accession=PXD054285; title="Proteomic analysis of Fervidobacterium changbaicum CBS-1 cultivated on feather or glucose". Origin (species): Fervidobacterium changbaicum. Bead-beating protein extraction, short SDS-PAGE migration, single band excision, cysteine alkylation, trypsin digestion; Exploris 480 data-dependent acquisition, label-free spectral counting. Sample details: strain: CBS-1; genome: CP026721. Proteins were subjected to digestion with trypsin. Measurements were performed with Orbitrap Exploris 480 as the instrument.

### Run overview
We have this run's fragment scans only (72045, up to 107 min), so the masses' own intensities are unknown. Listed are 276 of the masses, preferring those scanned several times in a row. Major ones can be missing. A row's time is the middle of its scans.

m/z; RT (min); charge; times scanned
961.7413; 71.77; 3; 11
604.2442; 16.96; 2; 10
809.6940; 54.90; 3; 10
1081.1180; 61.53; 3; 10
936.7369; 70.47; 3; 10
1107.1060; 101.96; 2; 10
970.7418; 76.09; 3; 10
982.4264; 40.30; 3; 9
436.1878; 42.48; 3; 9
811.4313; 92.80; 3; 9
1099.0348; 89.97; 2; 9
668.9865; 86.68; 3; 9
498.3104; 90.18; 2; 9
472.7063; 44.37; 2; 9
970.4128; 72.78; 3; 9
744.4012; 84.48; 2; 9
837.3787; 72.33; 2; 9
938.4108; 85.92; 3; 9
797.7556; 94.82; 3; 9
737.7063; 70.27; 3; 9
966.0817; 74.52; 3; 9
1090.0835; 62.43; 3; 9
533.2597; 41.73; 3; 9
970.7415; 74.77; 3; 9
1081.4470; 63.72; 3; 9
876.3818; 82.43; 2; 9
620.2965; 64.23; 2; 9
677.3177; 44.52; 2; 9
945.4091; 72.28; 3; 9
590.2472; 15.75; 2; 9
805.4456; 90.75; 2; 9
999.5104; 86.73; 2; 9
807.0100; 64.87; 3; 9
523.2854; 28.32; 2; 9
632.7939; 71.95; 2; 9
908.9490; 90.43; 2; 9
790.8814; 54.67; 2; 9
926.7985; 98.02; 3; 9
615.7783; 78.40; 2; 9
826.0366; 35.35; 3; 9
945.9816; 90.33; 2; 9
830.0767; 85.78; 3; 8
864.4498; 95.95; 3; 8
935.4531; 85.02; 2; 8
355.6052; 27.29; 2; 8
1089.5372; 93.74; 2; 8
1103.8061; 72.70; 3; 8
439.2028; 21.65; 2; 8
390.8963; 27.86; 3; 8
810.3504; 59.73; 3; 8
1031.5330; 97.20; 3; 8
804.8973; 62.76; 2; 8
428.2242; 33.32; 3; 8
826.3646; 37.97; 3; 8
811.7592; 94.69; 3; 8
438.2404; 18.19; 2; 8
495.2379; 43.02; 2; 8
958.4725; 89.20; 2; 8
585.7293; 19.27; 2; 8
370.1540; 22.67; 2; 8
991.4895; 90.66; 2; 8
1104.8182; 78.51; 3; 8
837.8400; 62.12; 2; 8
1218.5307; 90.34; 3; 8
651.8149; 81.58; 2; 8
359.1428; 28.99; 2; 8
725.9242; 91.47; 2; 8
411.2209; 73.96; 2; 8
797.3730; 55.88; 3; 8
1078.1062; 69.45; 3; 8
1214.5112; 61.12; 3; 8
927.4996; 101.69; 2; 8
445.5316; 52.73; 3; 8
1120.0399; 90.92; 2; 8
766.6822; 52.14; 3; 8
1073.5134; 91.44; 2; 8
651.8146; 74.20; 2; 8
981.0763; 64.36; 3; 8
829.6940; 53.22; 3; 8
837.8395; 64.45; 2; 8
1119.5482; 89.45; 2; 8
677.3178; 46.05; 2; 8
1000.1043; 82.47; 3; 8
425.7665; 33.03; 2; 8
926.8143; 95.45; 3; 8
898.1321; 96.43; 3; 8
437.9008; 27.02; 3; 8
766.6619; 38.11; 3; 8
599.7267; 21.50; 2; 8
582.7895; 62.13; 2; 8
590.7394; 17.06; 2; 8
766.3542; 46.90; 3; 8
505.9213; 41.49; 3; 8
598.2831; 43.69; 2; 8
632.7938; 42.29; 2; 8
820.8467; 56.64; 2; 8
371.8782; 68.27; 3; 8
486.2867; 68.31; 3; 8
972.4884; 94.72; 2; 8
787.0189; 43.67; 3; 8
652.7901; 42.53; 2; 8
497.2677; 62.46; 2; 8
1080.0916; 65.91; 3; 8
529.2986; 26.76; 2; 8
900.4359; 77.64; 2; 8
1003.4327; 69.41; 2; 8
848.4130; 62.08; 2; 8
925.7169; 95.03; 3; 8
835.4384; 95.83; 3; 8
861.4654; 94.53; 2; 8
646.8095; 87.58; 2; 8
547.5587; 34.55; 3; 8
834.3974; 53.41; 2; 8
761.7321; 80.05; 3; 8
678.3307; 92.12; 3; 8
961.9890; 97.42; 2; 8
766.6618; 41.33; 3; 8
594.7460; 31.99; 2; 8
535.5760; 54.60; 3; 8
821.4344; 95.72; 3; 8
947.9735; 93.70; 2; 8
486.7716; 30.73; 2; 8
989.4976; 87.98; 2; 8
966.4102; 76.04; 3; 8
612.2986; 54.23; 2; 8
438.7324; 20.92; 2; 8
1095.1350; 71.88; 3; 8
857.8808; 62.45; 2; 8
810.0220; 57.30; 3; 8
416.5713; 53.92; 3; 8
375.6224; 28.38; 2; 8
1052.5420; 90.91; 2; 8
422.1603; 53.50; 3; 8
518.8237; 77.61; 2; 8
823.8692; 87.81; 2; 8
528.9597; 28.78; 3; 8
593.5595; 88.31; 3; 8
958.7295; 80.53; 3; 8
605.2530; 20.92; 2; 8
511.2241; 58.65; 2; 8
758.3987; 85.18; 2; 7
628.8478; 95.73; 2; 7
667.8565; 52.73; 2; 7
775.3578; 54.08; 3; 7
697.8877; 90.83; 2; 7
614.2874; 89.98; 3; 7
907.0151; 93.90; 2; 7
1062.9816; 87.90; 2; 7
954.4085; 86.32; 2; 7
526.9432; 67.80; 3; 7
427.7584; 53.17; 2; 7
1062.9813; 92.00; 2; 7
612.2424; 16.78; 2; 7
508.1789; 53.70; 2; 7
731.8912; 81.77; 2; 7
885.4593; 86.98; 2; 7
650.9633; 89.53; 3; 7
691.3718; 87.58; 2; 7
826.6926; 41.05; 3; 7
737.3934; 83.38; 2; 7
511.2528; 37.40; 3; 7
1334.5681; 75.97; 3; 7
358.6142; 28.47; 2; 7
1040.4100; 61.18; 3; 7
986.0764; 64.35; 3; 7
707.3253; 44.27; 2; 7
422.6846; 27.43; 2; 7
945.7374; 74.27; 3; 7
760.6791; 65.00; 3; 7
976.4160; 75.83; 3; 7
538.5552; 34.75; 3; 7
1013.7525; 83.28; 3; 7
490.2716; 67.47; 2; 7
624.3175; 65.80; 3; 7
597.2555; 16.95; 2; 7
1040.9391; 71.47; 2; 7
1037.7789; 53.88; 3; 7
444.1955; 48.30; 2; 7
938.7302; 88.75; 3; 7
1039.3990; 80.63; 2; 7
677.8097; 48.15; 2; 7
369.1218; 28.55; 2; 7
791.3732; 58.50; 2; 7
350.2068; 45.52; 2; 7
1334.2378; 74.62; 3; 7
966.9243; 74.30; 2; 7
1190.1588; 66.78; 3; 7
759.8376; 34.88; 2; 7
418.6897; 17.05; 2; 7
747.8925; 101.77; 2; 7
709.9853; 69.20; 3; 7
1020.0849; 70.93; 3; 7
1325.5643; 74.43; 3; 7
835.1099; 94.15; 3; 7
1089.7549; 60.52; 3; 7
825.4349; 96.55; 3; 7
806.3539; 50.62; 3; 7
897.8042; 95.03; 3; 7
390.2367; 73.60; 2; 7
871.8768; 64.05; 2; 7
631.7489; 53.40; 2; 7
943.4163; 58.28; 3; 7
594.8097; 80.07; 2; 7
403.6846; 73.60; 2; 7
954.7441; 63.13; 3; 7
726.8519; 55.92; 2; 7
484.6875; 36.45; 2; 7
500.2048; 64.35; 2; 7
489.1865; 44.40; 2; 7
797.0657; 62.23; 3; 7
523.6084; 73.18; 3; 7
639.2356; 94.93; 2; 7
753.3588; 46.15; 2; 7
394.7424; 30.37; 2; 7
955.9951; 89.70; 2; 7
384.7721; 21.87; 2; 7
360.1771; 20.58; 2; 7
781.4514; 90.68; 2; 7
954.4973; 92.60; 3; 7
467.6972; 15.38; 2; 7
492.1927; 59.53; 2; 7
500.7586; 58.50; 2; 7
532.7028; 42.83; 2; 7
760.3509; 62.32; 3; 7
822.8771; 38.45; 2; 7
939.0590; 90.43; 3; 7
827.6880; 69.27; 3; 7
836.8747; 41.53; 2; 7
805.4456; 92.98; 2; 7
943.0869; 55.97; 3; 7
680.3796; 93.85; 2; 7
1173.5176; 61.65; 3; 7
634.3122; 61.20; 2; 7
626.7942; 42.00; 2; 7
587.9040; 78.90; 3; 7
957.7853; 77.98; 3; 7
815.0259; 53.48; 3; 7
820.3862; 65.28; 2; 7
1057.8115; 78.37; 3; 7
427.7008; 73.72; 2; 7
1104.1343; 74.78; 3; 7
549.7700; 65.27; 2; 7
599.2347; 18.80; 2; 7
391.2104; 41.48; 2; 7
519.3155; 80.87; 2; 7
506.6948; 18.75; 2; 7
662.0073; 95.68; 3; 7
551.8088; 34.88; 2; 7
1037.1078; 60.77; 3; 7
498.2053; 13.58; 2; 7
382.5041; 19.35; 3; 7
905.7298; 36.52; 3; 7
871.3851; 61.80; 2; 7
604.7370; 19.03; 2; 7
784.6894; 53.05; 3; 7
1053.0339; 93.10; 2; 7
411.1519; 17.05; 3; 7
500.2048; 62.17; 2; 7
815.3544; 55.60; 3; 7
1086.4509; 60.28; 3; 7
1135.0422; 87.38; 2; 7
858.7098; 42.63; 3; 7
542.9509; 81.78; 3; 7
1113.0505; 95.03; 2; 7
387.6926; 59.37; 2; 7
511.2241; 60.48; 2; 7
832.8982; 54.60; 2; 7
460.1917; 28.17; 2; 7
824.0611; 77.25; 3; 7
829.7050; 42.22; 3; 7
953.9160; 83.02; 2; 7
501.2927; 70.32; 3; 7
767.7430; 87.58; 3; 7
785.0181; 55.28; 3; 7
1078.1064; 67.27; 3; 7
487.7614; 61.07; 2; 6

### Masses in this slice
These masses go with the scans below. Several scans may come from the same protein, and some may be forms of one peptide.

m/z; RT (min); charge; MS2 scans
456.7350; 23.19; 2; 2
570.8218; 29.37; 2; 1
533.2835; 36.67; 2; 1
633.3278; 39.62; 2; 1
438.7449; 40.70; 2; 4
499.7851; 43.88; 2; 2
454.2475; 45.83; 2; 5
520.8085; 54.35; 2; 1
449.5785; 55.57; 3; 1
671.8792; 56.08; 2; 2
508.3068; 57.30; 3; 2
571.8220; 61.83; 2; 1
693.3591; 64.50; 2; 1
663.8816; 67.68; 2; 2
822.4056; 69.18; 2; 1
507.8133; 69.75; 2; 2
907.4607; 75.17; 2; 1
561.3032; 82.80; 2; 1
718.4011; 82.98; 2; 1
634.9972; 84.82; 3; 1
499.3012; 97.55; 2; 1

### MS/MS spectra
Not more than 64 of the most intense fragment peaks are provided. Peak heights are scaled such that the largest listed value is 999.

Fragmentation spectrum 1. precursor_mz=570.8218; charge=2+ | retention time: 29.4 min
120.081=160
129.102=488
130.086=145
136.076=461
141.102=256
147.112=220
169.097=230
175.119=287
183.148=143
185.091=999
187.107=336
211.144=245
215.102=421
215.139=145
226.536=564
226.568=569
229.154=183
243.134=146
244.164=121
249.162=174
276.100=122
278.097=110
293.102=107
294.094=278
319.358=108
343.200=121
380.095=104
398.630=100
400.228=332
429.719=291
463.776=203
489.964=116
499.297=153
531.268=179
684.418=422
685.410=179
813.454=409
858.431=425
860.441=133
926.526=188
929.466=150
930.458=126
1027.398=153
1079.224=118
Fragment ions:
175.119	y1
400.228	y3
499.297	y4
684.418	y6
813.454	y7
926.526	y8
463.776	y8(2+)
215.102	b2
187.107	a2
Putative IDs:
  DVLEGKVPQR (confidence 0.95)

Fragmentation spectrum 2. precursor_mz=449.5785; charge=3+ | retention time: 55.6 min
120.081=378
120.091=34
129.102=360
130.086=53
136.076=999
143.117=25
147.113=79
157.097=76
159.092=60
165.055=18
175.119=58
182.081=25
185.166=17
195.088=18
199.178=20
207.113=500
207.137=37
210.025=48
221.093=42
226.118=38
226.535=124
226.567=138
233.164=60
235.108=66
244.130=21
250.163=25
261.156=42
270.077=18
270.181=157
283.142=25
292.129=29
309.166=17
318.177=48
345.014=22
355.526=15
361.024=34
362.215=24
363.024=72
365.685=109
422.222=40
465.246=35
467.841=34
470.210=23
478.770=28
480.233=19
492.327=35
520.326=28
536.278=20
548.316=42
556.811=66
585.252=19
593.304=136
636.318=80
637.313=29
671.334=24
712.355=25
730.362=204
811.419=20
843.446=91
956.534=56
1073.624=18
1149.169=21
Fragment ions:
147.113	y1
261.156	y2
318.177	y3
465.246	y4
536.278	y5
593.304	y6
730.362	y7
365.685	y7(2+)
843.446	y8
956.534	y9
478.770	y9(2+)
556.811	y11(2+)
235.108	b2
292.129	b3
129.102	y1-18
130.086	y1-17
244.130	y2-17
207.113	a2
157.097	int(GV)
195.088	int(HG)
221.093	int(YG)
270.181	int(GVL)
120.081	F immonium
136.076	Y immonium
Putative IDs:
  AYGVLLHGAFGNK (confidence 0.99)

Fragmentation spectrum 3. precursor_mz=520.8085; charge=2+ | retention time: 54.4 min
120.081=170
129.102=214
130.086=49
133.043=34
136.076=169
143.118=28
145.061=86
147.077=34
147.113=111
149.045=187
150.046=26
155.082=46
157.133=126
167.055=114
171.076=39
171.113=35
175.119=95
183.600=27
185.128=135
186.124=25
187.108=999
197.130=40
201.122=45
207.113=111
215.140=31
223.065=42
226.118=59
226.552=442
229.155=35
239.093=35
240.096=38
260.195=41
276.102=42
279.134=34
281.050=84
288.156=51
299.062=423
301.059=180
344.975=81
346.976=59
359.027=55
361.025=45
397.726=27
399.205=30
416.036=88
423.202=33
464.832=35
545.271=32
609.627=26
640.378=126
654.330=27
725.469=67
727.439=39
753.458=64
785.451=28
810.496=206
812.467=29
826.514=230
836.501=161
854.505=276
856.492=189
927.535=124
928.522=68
Fragment ions:
187.108	y2
288.156	y3
785.451	y7
856.492	y8
927.535	y9
185.128	b2
640.378	b6
753.458	b7
854.505	b8
836.501	b8-18
157.133	a2
725.469	a7
826.514	a8
Putative IDs:
  IAALRDITPA (confidence 0.99)

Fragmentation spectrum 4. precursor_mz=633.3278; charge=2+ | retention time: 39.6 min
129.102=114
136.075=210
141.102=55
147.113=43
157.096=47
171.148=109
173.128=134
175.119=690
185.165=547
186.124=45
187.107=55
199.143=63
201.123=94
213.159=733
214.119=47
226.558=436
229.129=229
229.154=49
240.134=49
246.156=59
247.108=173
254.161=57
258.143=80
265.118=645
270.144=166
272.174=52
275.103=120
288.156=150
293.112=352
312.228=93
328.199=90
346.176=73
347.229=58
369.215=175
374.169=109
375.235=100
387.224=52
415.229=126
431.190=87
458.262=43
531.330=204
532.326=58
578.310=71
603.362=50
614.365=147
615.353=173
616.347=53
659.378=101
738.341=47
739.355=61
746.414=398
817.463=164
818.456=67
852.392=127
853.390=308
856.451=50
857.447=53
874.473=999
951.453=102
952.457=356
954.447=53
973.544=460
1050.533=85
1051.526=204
Fragment ions:
175.119	y1
375.235	y3
659.378	y6
746.414	y7
874.473	y9
973.544	y10
293.112	b2
857.447	y9-17
275.103	b2-18
374.169	b3-18
431.190	b4-18
265.118	a2
129.102	int(VG-28)
157.096	int(VG)
173.128	int(SI-28)
187.107	int(VS)
201.123	int(SI)
136.075	Y immonium
Putative IDs:
  EYVGASQGVSIR (confidence 0.99)
Probable second peptide in the scan: VLVVNC(cam)GSSSIK, 2+, precursor 631.84. Ions: y1 147.113, b2 213.159, b3 312.228, y3 347.229, y6 578.310, y7 738.341, y8 852.392, y9 951.453

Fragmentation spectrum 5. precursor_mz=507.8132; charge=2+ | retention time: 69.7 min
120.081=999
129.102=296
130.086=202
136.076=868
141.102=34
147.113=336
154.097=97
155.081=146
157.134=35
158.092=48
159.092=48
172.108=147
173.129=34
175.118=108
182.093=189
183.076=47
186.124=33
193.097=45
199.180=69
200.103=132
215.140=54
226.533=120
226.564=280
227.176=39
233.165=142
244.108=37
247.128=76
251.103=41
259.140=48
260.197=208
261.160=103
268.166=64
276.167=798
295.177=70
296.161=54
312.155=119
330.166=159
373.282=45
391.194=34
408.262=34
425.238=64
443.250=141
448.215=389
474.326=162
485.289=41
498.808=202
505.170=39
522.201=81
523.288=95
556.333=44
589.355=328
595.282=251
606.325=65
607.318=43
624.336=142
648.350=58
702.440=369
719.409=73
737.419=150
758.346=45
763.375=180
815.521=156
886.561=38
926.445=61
Fragment ions:
147.113	y1
260.197	y2
373.282	y3
474.326	y4
589.355	y5
702.440	y6
815.521	y7
408.262	y7(2+)
886.561	y8
200.103	b2
129.102	y1-18
130.086	y1-17
182.093	b2-18
183.076	b2-17
296.161	b3-17
523.288	b5-18
624.336	b6-18
737.419	b7-18
172.108	a2
498.808	precursor-18(2+)
312.155	int(IDT-18)
330.166	int(IDT)
443.250	int(IIDT)
Putative IDs:
  QAIIDTLIK (confidence 0.99)

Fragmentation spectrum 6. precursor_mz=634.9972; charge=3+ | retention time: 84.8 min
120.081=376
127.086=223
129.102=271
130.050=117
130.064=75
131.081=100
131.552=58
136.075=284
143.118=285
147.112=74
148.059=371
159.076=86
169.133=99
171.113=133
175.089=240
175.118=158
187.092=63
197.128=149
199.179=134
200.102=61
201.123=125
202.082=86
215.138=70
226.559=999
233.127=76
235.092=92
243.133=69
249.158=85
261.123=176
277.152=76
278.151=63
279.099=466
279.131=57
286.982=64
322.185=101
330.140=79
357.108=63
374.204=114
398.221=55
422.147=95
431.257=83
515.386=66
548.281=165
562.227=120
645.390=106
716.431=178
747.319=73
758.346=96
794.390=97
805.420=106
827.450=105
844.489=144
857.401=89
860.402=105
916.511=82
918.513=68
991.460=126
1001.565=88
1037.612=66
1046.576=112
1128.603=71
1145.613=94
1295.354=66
Fragment ions:
147.112	y1
431.257	y4
645.390	y6
716.431	y7
844.489	y8
1046.576	y10
1145.613	y11
562.227	b6
758.346	b8
129.102	y1-18
827.450	y8-17
1128.603	y11-17
175.089	a2
Putative IDs:
  AMGSTNPVVMAQATINGIK (confidence 0.90)

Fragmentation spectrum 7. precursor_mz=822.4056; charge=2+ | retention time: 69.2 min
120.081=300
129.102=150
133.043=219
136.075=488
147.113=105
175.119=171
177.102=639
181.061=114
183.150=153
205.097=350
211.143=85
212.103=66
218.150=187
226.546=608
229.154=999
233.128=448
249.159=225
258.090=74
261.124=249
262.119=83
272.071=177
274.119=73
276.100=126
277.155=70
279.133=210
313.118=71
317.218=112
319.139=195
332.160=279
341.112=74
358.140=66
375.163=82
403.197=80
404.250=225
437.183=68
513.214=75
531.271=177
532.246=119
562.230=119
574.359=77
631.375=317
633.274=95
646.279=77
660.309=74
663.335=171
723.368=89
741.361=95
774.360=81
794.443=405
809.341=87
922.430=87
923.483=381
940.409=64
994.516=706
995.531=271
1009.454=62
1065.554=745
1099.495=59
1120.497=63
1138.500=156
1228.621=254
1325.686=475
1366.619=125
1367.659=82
Fragment ions:
147.113	y1
218.150	y2
317.218	y3
404.250	y4
574.359	y6
631.375	y7
794.443	y8
923.483	y9
994.516	y10
1065.554	y11
1228.621	y12
1325.686	y13
663.335	y13(2+)
205.097	b2
319.139	b3
129.102	y1-18
562.230	b5-17
633.274	b6-17
177.102	a2
212.103	int(NP)
233.128	int(PY-28)
261.124	int(PY)
262.119	int(FN)
332.160	int(PYA)
403.197	int(PYAA)
120.081	F immonium
136.075	Y immonium
Putative IDs:
  GFNPYAAEYGGISVAK (confidence 0.99)

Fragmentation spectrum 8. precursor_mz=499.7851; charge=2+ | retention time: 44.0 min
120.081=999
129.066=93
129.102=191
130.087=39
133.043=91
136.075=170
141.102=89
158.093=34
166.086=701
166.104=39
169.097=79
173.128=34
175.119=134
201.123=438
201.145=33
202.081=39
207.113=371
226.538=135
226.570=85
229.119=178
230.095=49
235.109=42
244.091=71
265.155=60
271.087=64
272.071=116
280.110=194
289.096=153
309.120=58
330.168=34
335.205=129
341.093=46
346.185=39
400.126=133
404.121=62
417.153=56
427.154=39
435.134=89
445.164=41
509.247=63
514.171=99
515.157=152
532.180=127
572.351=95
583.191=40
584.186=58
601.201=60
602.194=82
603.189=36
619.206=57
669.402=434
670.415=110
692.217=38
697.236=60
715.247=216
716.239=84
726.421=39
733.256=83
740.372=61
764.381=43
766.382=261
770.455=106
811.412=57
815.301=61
Fragment ions:
175.119	y1
572.351	y5
669.402	y6
335.205	y6(2+)
770.455	y7
229.119	b2
330.168	b3
158.093	y1-17
201.123	a2
Putative IDs:
  DITPAQVVR (confidence 0.95)

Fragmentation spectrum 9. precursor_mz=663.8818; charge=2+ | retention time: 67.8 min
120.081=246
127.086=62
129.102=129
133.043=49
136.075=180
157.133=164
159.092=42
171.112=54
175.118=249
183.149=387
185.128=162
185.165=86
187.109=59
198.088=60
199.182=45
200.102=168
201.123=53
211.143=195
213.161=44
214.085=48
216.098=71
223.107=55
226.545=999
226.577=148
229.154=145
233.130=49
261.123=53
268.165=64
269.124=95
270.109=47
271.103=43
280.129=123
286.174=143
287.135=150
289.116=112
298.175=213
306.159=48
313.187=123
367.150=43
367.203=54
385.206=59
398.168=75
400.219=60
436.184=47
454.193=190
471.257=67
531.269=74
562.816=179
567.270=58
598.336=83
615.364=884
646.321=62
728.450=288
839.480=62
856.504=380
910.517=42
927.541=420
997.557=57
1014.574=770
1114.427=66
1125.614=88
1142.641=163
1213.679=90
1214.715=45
Fragment ions:
175.118	y1
306.159	y2
615.364	y5
728.450	y6
856.504	y7
927.541	y8
1014.574	y9
1142.641	y10
1213.679	y11
185.128	b2
313.187	b3
400.219	b4
471.257	b5
598.336	y5-17
839.480	y7-17
910.517	y8-17
997.557	y9-17
1125.614	y10-17
562.816	y10-18(2+)
157.133	a2
183.149	int(LP-28)
185.165	int(VL-28)
198.088	int(QS-18)
200.102	int(AQ)
211.143	int(LP)
213.161	int(VL)
216.098	int(QS)
269.124	int(AQS-18)
287.135	int(AQS)
Putative IDs:
  IAQSAQLPVLMR (confidence 0.99)

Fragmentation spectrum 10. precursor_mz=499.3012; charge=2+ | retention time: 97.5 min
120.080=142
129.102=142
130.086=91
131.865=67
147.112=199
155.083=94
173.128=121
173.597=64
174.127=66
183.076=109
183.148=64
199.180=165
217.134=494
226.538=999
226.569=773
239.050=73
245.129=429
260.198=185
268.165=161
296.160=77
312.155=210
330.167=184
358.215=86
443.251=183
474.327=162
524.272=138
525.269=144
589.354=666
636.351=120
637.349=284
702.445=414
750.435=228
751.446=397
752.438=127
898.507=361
Compared with scan 5, the neutral mass is about 17.02 Da lighter. The peaks in common include that scan's y1, y2, y4, y5 and y6. Moved by the same mass: scan 5's b2 to 183.076.
Fragment ions:
147.112	y1
260.198	y2
474.327	y4
589.354	y5
702.445	y6
183.076	b2
296.160	b3
524.272	b5
129.102	y1-18
130.086	y1-17
155.083	a2
268.165	a3
312.155	int(IDT-18)
330.167	int(IDT)
443.251	int(IIDT)
Putative IDs:
  (pyro)-QAIIDTLIK (confidence 0.99)

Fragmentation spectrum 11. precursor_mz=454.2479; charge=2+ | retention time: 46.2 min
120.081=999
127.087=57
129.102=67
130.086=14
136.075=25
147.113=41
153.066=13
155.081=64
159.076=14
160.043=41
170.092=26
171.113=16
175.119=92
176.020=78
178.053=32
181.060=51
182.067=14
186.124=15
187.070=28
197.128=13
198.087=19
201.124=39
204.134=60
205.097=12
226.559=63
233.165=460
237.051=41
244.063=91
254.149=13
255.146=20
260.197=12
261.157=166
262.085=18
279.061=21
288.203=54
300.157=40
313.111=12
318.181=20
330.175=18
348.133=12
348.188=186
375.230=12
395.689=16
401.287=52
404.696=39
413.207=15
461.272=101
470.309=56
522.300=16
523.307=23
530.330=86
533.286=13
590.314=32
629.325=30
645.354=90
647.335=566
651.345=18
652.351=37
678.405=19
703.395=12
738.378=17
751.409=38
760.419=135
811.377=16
Fragment ions:
147.113	y1
204.134	y2
348.188	y4
461.272	y5
590.314	y6
760.419	y8
261.157	b2
318.181	b3
647.335	b6
129.102	y1-18
130.086	y1-17
186.124	y2-18
330.175	y4-18
629.325	b6-18
233.165	a2
159.076	int(GE-28)
171.113	int(LG)
187.070	int(GE)
201.124	int(LS)
300.157	int(LGE)
120.081	F immonium
Putative IDs:
  FLGELSGGK (confidence 0.99)

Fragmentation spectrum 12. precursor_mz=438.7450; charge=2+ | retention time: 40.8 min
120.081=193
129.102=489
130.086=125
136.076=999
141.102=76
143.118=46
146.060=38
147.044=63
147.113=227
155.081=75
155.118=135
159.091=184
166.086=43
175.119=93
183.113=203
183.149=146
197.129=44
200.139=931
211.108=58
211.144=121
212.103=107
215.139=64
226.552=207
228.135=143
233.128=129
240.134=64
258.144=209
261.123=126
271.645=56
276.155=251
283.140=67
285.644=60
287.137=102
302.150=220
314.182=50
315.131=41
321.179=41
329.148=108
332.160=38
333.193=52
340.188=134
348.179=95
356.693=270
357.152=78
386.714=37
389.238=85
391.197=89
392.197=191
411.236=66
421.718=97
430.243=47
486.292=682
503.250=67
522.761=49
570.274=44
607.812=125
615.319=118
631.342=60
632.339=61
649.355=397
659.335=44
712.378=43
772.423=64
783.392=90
Fragment ions:
147.113	y1
276.155	y2
389.238	y3
486.292	y4
649.355	y5
228.135	b2
391.197	b3
129.102	y1-18
130.086	y1-17
258.144	y2-18
631.342	y5-18
211.108	b2-17
200.139	a2
183.149	int(PI-28)
211.144	int(PI)
233.128	int(YP-28)
261.123	int(YP)
340.188	int(PIE)
503.250	int(YPIE)
136.076	Y immonium
Putative IDs:
  NLYPIEK (confidence 0.98)

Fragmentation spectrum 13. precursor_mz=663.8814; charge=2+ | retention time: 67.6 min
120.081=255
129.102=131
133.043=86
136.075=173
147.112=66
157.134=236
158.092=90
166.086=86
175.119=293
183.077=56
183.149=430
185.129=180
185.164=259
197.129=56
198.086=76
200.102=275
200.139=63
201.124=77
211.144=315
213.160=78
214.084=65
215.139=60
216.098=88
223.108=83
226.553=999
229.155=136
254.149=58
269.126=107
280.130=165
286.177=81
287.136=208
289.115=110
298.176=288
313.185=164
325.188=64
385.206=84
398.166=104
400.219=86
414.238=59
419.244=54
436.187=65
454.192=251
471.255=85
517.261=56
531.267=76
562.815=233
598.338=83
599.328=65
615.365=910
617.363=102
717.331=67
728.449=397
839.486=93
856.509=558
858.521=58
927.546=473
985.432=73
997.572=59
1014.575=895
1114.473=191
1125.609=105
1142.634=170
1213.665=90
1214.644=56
Same precursor as scan 9 and at about the same time. Shared peaks include scan 9's y1, y5, y6, y7, y8, y9, y10 and y11.
Fragment ions:
175.119	y1
419.244	y3
615.365	y5
728.449	y6
856.509	y7
927.546	y8
1014.575	y9
1142.634	y10
1213.665	y11
185.129	b2
313.185	b3
400.219	b4
471.255	b5
158.092	y1-17
598.338	y5-17
839.486	y7-17
1125.609	y10-17
562.815	y10-18(2+)
157.134	a2
183.149	int(LP-28)
185.164	int(VL-28)
197.129	int(PV)
198.086	int(QS-18)
200.102	int(AQ)
211.144	int(LP)
213.160	int(VL)
216.098	int(QS)
269.126	int(AQS-18)
287.136	int(AQS)
Putative IDs:
  IAQSAQLPVLMR (confidence 0.99)

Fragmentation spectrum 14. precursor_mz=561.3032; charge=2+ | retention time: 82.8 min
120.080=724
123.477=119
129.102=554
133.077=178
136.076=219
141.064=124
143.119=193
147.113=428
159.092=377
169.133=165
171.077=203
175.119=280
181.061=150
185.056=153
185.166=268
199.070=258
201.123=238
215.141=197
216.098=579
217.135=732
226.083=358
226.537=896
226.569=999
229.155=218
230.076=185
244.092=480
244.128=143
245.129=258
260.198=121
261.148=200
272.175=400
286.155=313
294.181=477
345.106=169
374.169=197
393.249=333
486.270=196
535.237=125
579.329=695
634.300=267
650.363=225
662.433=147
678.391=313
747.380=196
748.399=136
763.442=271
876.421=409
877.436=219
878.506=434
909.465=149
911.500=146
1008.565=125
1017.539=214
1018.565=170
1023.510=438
Fragment ions:
147.113	y1
294.181	y2
393.249	y3
579.329	y4
678.391	y5
878.506	y7
244.092	b2
129.102	y1-18
226.083	b2-18
216.098	a2
486.270	int(SLVW)
120.080	F immonium
159.092	W immonium
Putative IDs:
  NESLVWVFK (confidence 0.95)

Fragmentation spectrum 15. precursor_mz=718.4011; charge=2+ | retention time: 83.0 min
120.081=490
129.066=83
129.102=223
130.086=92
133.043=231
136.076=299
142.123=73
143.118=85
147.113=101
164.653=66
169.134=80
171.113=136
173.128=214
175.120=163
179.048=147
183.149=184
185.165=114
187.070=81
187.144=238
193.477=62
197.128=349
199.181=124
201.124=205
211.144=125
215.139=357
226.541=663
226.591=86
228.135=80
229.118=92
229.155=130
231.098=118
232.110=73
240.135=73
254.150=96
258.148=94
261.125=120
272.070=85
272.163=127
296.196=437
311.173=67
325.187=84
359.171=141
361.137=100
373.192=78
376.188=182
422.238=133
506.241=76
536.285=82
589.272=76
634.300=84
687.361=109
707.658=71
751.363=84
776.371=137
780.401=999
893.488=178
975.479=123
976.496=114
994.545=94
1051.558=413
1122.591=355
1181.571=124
Fragment ions:
147.113	y1
422.238	y3
536.285	y4
780.401	y6
893.488	y7
994.545	y8
1051.558	y9
1122.591	y10
215.139	b2
129.102	y1-18
130.086	y1-17
258.148	y2-17
197.128	b2-18
296.196	b3-18
187.144	a2
129.066	int(AG)
143.118	int(VA-28)
171.113	int(VA)
173.128	int(TV-28)
183.149	int(LP-28)
201.124	int(TV)
211.144	int(LP)
228.135	int(VAG)
254.150	int(TVA-18)
272.163	int(TVA)
359.171	int(PFN)
506.241	int(PFNF)
634.300	int(PFNFQ)
120.081	F immonium
Putative IDs:
  LTVAGTLPFNFQK (confidence 0.99)

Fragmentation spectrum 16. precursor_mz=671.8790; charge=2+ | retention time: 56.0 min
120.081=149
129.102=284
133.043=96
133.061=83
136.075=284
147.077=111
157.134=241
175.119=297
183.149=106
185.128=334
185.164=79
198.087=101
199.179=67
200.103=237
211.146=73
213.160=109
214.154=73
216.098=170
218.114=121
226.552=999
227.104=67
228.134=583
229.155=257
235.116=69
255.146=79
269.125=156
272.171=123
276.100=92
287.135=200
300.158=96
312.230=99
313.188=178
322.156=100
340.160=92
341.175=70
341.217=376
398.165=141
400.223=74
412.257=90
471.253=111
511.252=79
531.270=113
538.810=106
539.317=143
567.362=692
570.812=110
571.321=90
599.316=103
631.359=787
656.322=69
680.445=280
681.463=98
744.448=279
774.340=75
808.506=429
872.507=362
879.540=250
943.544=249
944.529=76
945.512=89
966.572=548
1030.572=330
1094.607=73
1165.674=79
Relative to scan 9, this peptide measures about 15.99 Da heavier. Recurring here: scan 9's b2, b3, b4, b5 and y1. Shifted by that mass: that scan's y2 to 322.156, y5 to 631.359, y6 to 744.448, y7 to 872.507, y8 to 943.544.
Fragment ions:
175.119	y1
322.156	y2
631.359	y5
744.448	y6
872.507	y7
943.544	y8
1030.572	y9
185.128	b2
313.188	b3
400.223	b4
471.253	b5
599.316	b6
567.362	y5-64
680.445	y6-64
808.506	y7-64
879.540	y8-64
966.572	y9-64
570.812	y10-18(2+)
1165.674	y11-64
157.134	a2
571.321	a6
269.125	int(AQS-18)
287.135	int(AQS)
Putative IDs:
  IAQSAQLPVLM(ox)R (confidence 0.99)

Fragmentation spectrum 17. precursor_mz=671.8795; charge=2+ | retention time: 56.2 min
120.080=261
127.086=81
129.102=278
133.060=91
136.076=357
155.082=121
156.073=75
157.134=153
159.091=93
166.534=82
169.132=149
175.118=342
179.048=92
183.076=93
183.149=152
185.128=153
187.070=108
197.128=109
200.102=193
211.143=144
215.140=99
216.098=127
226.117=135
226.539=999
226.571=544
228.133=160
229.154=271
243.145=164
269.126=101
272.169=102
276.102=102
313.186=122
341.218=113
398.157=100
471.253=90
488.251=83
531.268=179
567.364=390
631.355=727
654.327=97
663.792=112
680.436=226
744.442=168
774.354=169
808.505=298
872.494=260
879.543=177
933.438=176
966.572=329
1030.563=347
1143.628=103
The same precursor as scan 16 and at about the same time. The peaks in common include scan 16's b2, b3, b5, y1, y5, y6, y7 and y9.
Fragment ions:
175.118	y1
631.355	y5
744.442	y6
872.494	y7
1030.563	y9
185.128	b2
313.186	b3
471.253	b5
966.572	y9-64
157.134	a2
Putative IDs:
  IAQSAQLPVLM(ox)R (confidence 0.99)

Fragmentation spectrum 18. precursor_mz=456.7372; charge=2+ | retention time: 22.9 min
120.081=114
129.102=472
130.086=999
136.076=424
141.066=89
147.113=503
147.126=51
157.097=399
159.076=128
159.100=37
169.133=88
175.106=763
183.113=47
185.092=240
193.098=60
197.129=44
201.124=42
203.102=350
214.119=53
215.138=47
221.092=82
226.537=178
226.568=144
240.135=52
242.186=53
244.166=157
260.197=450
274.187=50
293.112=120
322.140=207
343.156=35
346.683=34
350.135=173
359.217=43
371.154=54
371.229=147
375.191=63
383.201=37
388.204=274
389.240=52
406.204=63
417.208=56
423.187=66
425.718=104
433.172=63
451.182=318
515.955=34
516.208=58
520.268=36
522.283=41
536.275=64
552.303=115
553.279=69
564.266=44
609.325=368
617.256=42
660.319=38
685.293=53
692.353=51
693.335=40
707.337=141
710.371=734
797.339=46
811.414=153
Fragment ions:
147.113	y1
260.197	y2
389.240	y3
552.303	y4
609.325	y5
710.371	y6
811.414	y7
203.102	b2
129.102	y1-18
130.086	y1-17
242.186	y2-18
371.229	y3-18
346.683	y6-18(2+)
185.092	b2-18
175.106	a2
141.066	int(TG-18)
159.076	int(TG)
193.098	int(GY-28)
221.092	int(GY)
293.112	int(YE)
322.140	int(TGY)
350.135	int(GYE)
423.187	int(TTGY)
451.182	int(TGYE)
136.076	Y immonium
Putative IDs:
  TTTGYEIK (confidence 0.99)

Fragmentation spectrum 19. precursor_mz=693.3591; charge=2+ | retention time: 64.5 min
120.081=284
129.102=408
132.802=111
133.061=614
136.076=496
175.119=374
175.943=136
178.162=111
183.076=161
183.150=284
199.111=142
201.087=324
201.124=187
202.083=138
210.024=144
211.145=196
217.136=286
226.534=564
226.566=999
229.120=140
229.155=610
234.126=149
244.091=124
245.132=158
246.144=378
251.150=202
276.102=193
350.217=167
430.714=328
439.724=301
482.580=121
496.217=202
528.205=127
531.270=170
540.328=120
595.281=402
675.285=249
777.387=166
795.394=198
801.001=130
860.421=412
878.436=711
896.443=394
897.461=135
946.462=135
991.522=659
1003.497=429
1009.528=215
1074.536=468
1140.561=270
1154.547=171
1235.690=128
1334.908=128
Fragment ions:
133.061	y1
246.144	y2
496.217	b5
595.281	b6
795.394	b8
896.443	b9
1009.528	b10
1140.561	b11
229.120	y2-17
777.387	b8-18
878.436	b9-18
439.724	b9-18(2+)
991.522	b10-18
Putative IDs:
  TGAHEVVTTIMLN (confidence 0.99)

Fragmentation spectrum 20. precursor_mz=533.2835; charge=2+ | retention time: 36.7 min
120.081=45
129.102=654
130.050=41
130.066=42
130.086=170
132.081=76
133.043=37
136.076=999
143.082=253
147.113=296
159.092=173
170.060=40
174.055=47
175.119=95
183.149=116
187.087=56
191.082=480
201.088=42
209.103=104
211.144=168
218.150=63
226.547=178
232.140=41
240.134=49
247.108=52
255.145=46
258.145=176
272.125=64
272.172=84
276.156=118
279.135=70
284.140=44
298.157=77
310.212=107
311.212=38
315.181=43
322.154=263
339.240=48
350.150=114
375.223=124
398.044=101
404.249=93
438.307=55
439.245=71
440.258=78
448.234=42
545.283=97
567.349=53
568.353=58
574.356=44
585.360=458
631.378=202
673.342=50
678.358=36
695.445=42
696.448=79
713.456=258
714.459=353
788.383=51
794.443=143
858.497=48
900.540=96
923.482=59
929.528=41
Against scan 7, this peptide measures about 578.24 Da lighter. Shared peaks include scan 7's y1, y2, y4, y6, y7, y8 and y9.
Fragment ions:
147.113	y1
218.150	y2
404.249	y4
574.356	y6
631.378	y7
794.443	y8
923.482	y9
143.082	b2
272.125	b3
129.102	y1-18
130.086	y1-17
240.134	int(GIS-18)
258.145	int(GIS)
136.076	Y immonium
Putative IDs:
  AAEYGGISVAK (confidence 0.99)

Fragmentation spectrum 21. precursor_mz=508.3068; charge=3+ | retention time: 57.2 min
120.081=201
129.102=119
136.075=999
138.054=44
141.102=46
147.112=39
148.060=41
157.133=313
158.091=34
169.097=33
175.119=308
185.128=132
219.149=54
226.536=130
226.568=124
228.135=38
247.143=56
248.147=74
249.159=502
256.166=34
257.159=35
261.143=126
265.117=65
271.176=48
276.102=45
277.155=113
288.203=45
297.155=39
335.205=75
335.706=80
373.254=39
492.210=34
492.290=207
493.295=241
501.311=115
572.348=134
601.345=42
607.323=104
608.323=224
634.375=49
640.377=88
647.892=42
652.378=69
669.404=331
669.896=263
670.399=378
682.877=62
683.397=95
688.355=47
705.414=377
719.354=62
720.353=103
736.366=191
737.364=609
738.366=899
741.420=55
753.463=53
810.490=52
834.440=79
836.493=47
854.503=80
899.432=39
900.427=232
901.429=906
Relative to scan 3, this peptide measures about 482.30 Da heavier. Shared peaks include that scan's b2, b6, b7 and b8. Shifted by that mass: that scan's y2 to 669.404 (y6 here).
Fragment ions:
175.119	y1
373.254	y3
501.311	y4
572.348	y5
669.404	y6
335.205	y6(2+)
634.375	y11(2+)
669.896	y12(2+)
705.414	y13(2+)
185.128	b2
256.166	b3
640.377	b6
753.463	b7
854.503	b8
158.091	y1-17
257.159	y2-17
652.378	y6-17
836.493	b8-18
157.133	a2
297.155	int(PAQ)
670.399	y12(2+) iso1
Putative IDs:
  IAALRDITPAQVVR (confidence 0.99)

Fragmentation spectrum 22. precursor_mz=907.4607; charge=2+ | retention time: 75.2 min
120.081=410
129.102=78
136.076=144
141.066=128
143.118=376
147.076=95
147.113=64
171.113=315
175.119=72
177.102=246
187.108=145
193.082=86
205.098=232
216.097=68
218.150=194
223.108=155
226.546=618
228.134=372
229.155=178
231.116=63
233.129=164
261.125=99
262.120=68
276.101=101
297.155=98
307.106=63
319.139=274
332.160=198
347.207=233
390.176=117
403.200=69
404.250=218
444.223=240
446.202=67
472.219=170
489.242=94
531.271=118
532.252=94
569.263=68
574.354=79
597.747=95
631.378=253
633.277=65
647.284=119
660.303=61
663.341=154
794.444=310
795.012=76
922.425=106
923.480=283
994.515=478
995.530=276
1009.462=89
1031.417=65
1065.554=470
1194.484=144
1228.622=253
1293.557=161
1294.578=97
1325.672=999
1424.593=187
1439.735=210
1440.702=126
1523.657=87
Relative to scan 7, the neutral mass is about 170.11 Da heavier. Recurring here: scan 7's y7, y8, y9, y10, y11, y12, y13 and y13(2+). Moved by the same mass: that scan's b3 to 489.242 (b5 here).
Fragment ions:
147.113	y1
218.150	y2
404.250	y4
574.354	y6
631.378	y7
794.444	y8
923.480	y9
994.515	y10
1065.554	y11
1228.622	y12
1325.672	y13
663.341	y13(2+)
171.113	b2
228.134	b3
489.242	b5
129.102	y1-18
472.219	b5-17
569.263	b6-17
143.118	a2
177.102	int(GF-28)
187.108	int(SV)
205.098	int(GF)
233.129	int(PY-28)
261.125	int(PY)
262.120	int(FN)
319.139	int(GFN)
332.160	int(PYA)
403.200	int(PYAA)
446.202	int(NPYA)
120.081	F immonium
136.076	Y immonium
Putative IDs:
  AVGFNPYAAEYGGISVAK (confidence 0.99)

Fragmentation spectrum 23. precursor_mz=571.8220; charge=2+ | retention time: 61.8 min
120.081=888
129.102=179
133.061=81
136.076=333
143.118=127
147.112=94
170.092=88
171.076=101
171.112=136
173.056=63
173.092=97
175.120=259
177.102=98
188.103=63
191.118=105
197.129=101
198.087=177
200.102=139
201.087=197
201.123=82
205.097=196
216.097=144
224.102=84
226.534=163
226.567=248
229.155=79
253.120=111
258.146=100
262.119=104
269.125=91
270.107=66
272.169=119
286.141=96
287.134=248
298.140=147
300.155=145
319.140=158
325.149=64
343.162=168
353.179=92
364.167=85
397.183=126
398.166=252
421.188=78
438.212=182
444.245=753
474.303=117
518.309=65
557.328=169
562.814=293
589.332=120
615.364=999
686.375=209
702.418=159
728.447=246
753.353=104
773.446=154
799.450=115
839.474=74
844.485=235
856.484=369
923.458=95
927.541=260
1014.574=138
Against scan 13, the neutral mass is about 184.12 Da lighter. Shared peaks include scan 13's y1, y5, y6, y8 and y9. Shifted by that mass: scan 13's b4 to 216.097 (b2 here), b5 to 287.134 (b3 here).
Fragment ions:
175.120	y1
518.309	y4
615.364	y5
728.447	y6
927.541	y8
1014.574	y9
216.097	b2
287.134	b3
839.474	y7-17
198.087	b2-18
269.125	b3-18
270.107	b3-17
397.183	b4-18
398.166	b4-17
188.103	a2
562.814	precursor-18(2+)
Putative IDs:
  QSAQLPVLMR (confidence 0.99)

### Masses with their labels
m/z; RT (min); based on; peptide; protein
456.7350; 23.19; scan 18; TTTGYEIK; ABC transporter permease (A0ABX5QVH9)
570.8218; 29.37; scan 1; DVLEGKVPQR; Uncharacterized protein (A0ABX5QQQ3)
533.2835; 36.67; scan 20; AAEYGGISVAK; ABC transporter permease (A0ABX5QVH9)
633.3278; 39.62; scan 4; EYVGASQGVSIR; Uncharacterized protein (A0ABX5QQQ3)
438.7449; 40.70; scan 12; NLYPIEK; rpsE
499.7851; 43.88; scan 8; DITPAQVVR; rpsE
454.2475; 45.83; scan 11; FLGELSGGK; ABC transporter permease (A0ABX5QVH9)
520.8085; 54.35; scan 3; IAALRDITPA; rpsE
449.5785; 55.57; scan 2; AYGVLLHGAFGNK; ABC transporter permease (A0ABX5QVH9)
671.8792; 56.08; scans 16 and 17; IAQSAQLPVLM(ox)R; ABC transporter permease (A0ABX5QVH9)
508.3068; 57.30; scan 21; IAALRDITPAQVVR; rpsE
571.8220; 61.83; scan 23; QSAQLPVLMR; ABC transporter permease (A0ABX5QVH9)
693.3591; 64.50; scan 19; TGAHEVVTTIMLN; ABC transporter permease (A0ABX5QVH9)
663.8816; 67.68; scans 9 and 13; IAQSAQLPVLMR; ABC transporter permease (A0ABX5QVH9)
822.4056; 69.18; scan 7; GFNPYAAEYGGISVAK; ABC transporter permease (A0ABX5QVH9)
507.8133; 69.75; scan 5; QAIIDTLIK; ABC transporter permease (A0ABX5QVH9)
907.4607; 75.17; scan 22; AVGFNPYAAEYGGISVAK; ABC transporter permease (A0ABX5QVH9)
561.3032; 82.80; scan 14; NESLVWVFK; Uncharacterized protein (A0ABX5QQQ3)
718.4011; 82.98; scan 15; LTVAGTLPFNFQK; Uncharacterized protein (A0ABX5QQQ3)
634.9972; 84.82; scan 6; AMGSTNPVVMAQATINGIK; rpsE
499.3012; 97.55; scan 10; (pyro)-QAIIDTLIK; ABC transporter permease (A0ABX5QVH9)

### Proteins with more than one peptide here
- Scans 1, 4, 14 and 15: 4 peptides of Uncharacterized protein (CBS1_02850, A0ABX5QQQ3). These scans cover residues 127-158 and 170-181 of its 279 residues.
- Scans 2, 5, 7, 9, 10, 11, 13, 16, 17, 18, 19, 20, 22 and 23: 10 peptides of ABC transporter permease (CBS1_08015, A0ABX5QVH9). These scans cover residues 36-57, 133-145, 172-183, 210-235 and 263-271 of its 356 residues.
- Scans 3, 6, 8, 12 and 21: 5 peptides of Small ribosomal subunit protein uS5 (rpsE, A0ABX5QRI3). These scans cover residues 131-170 of its 176 residues.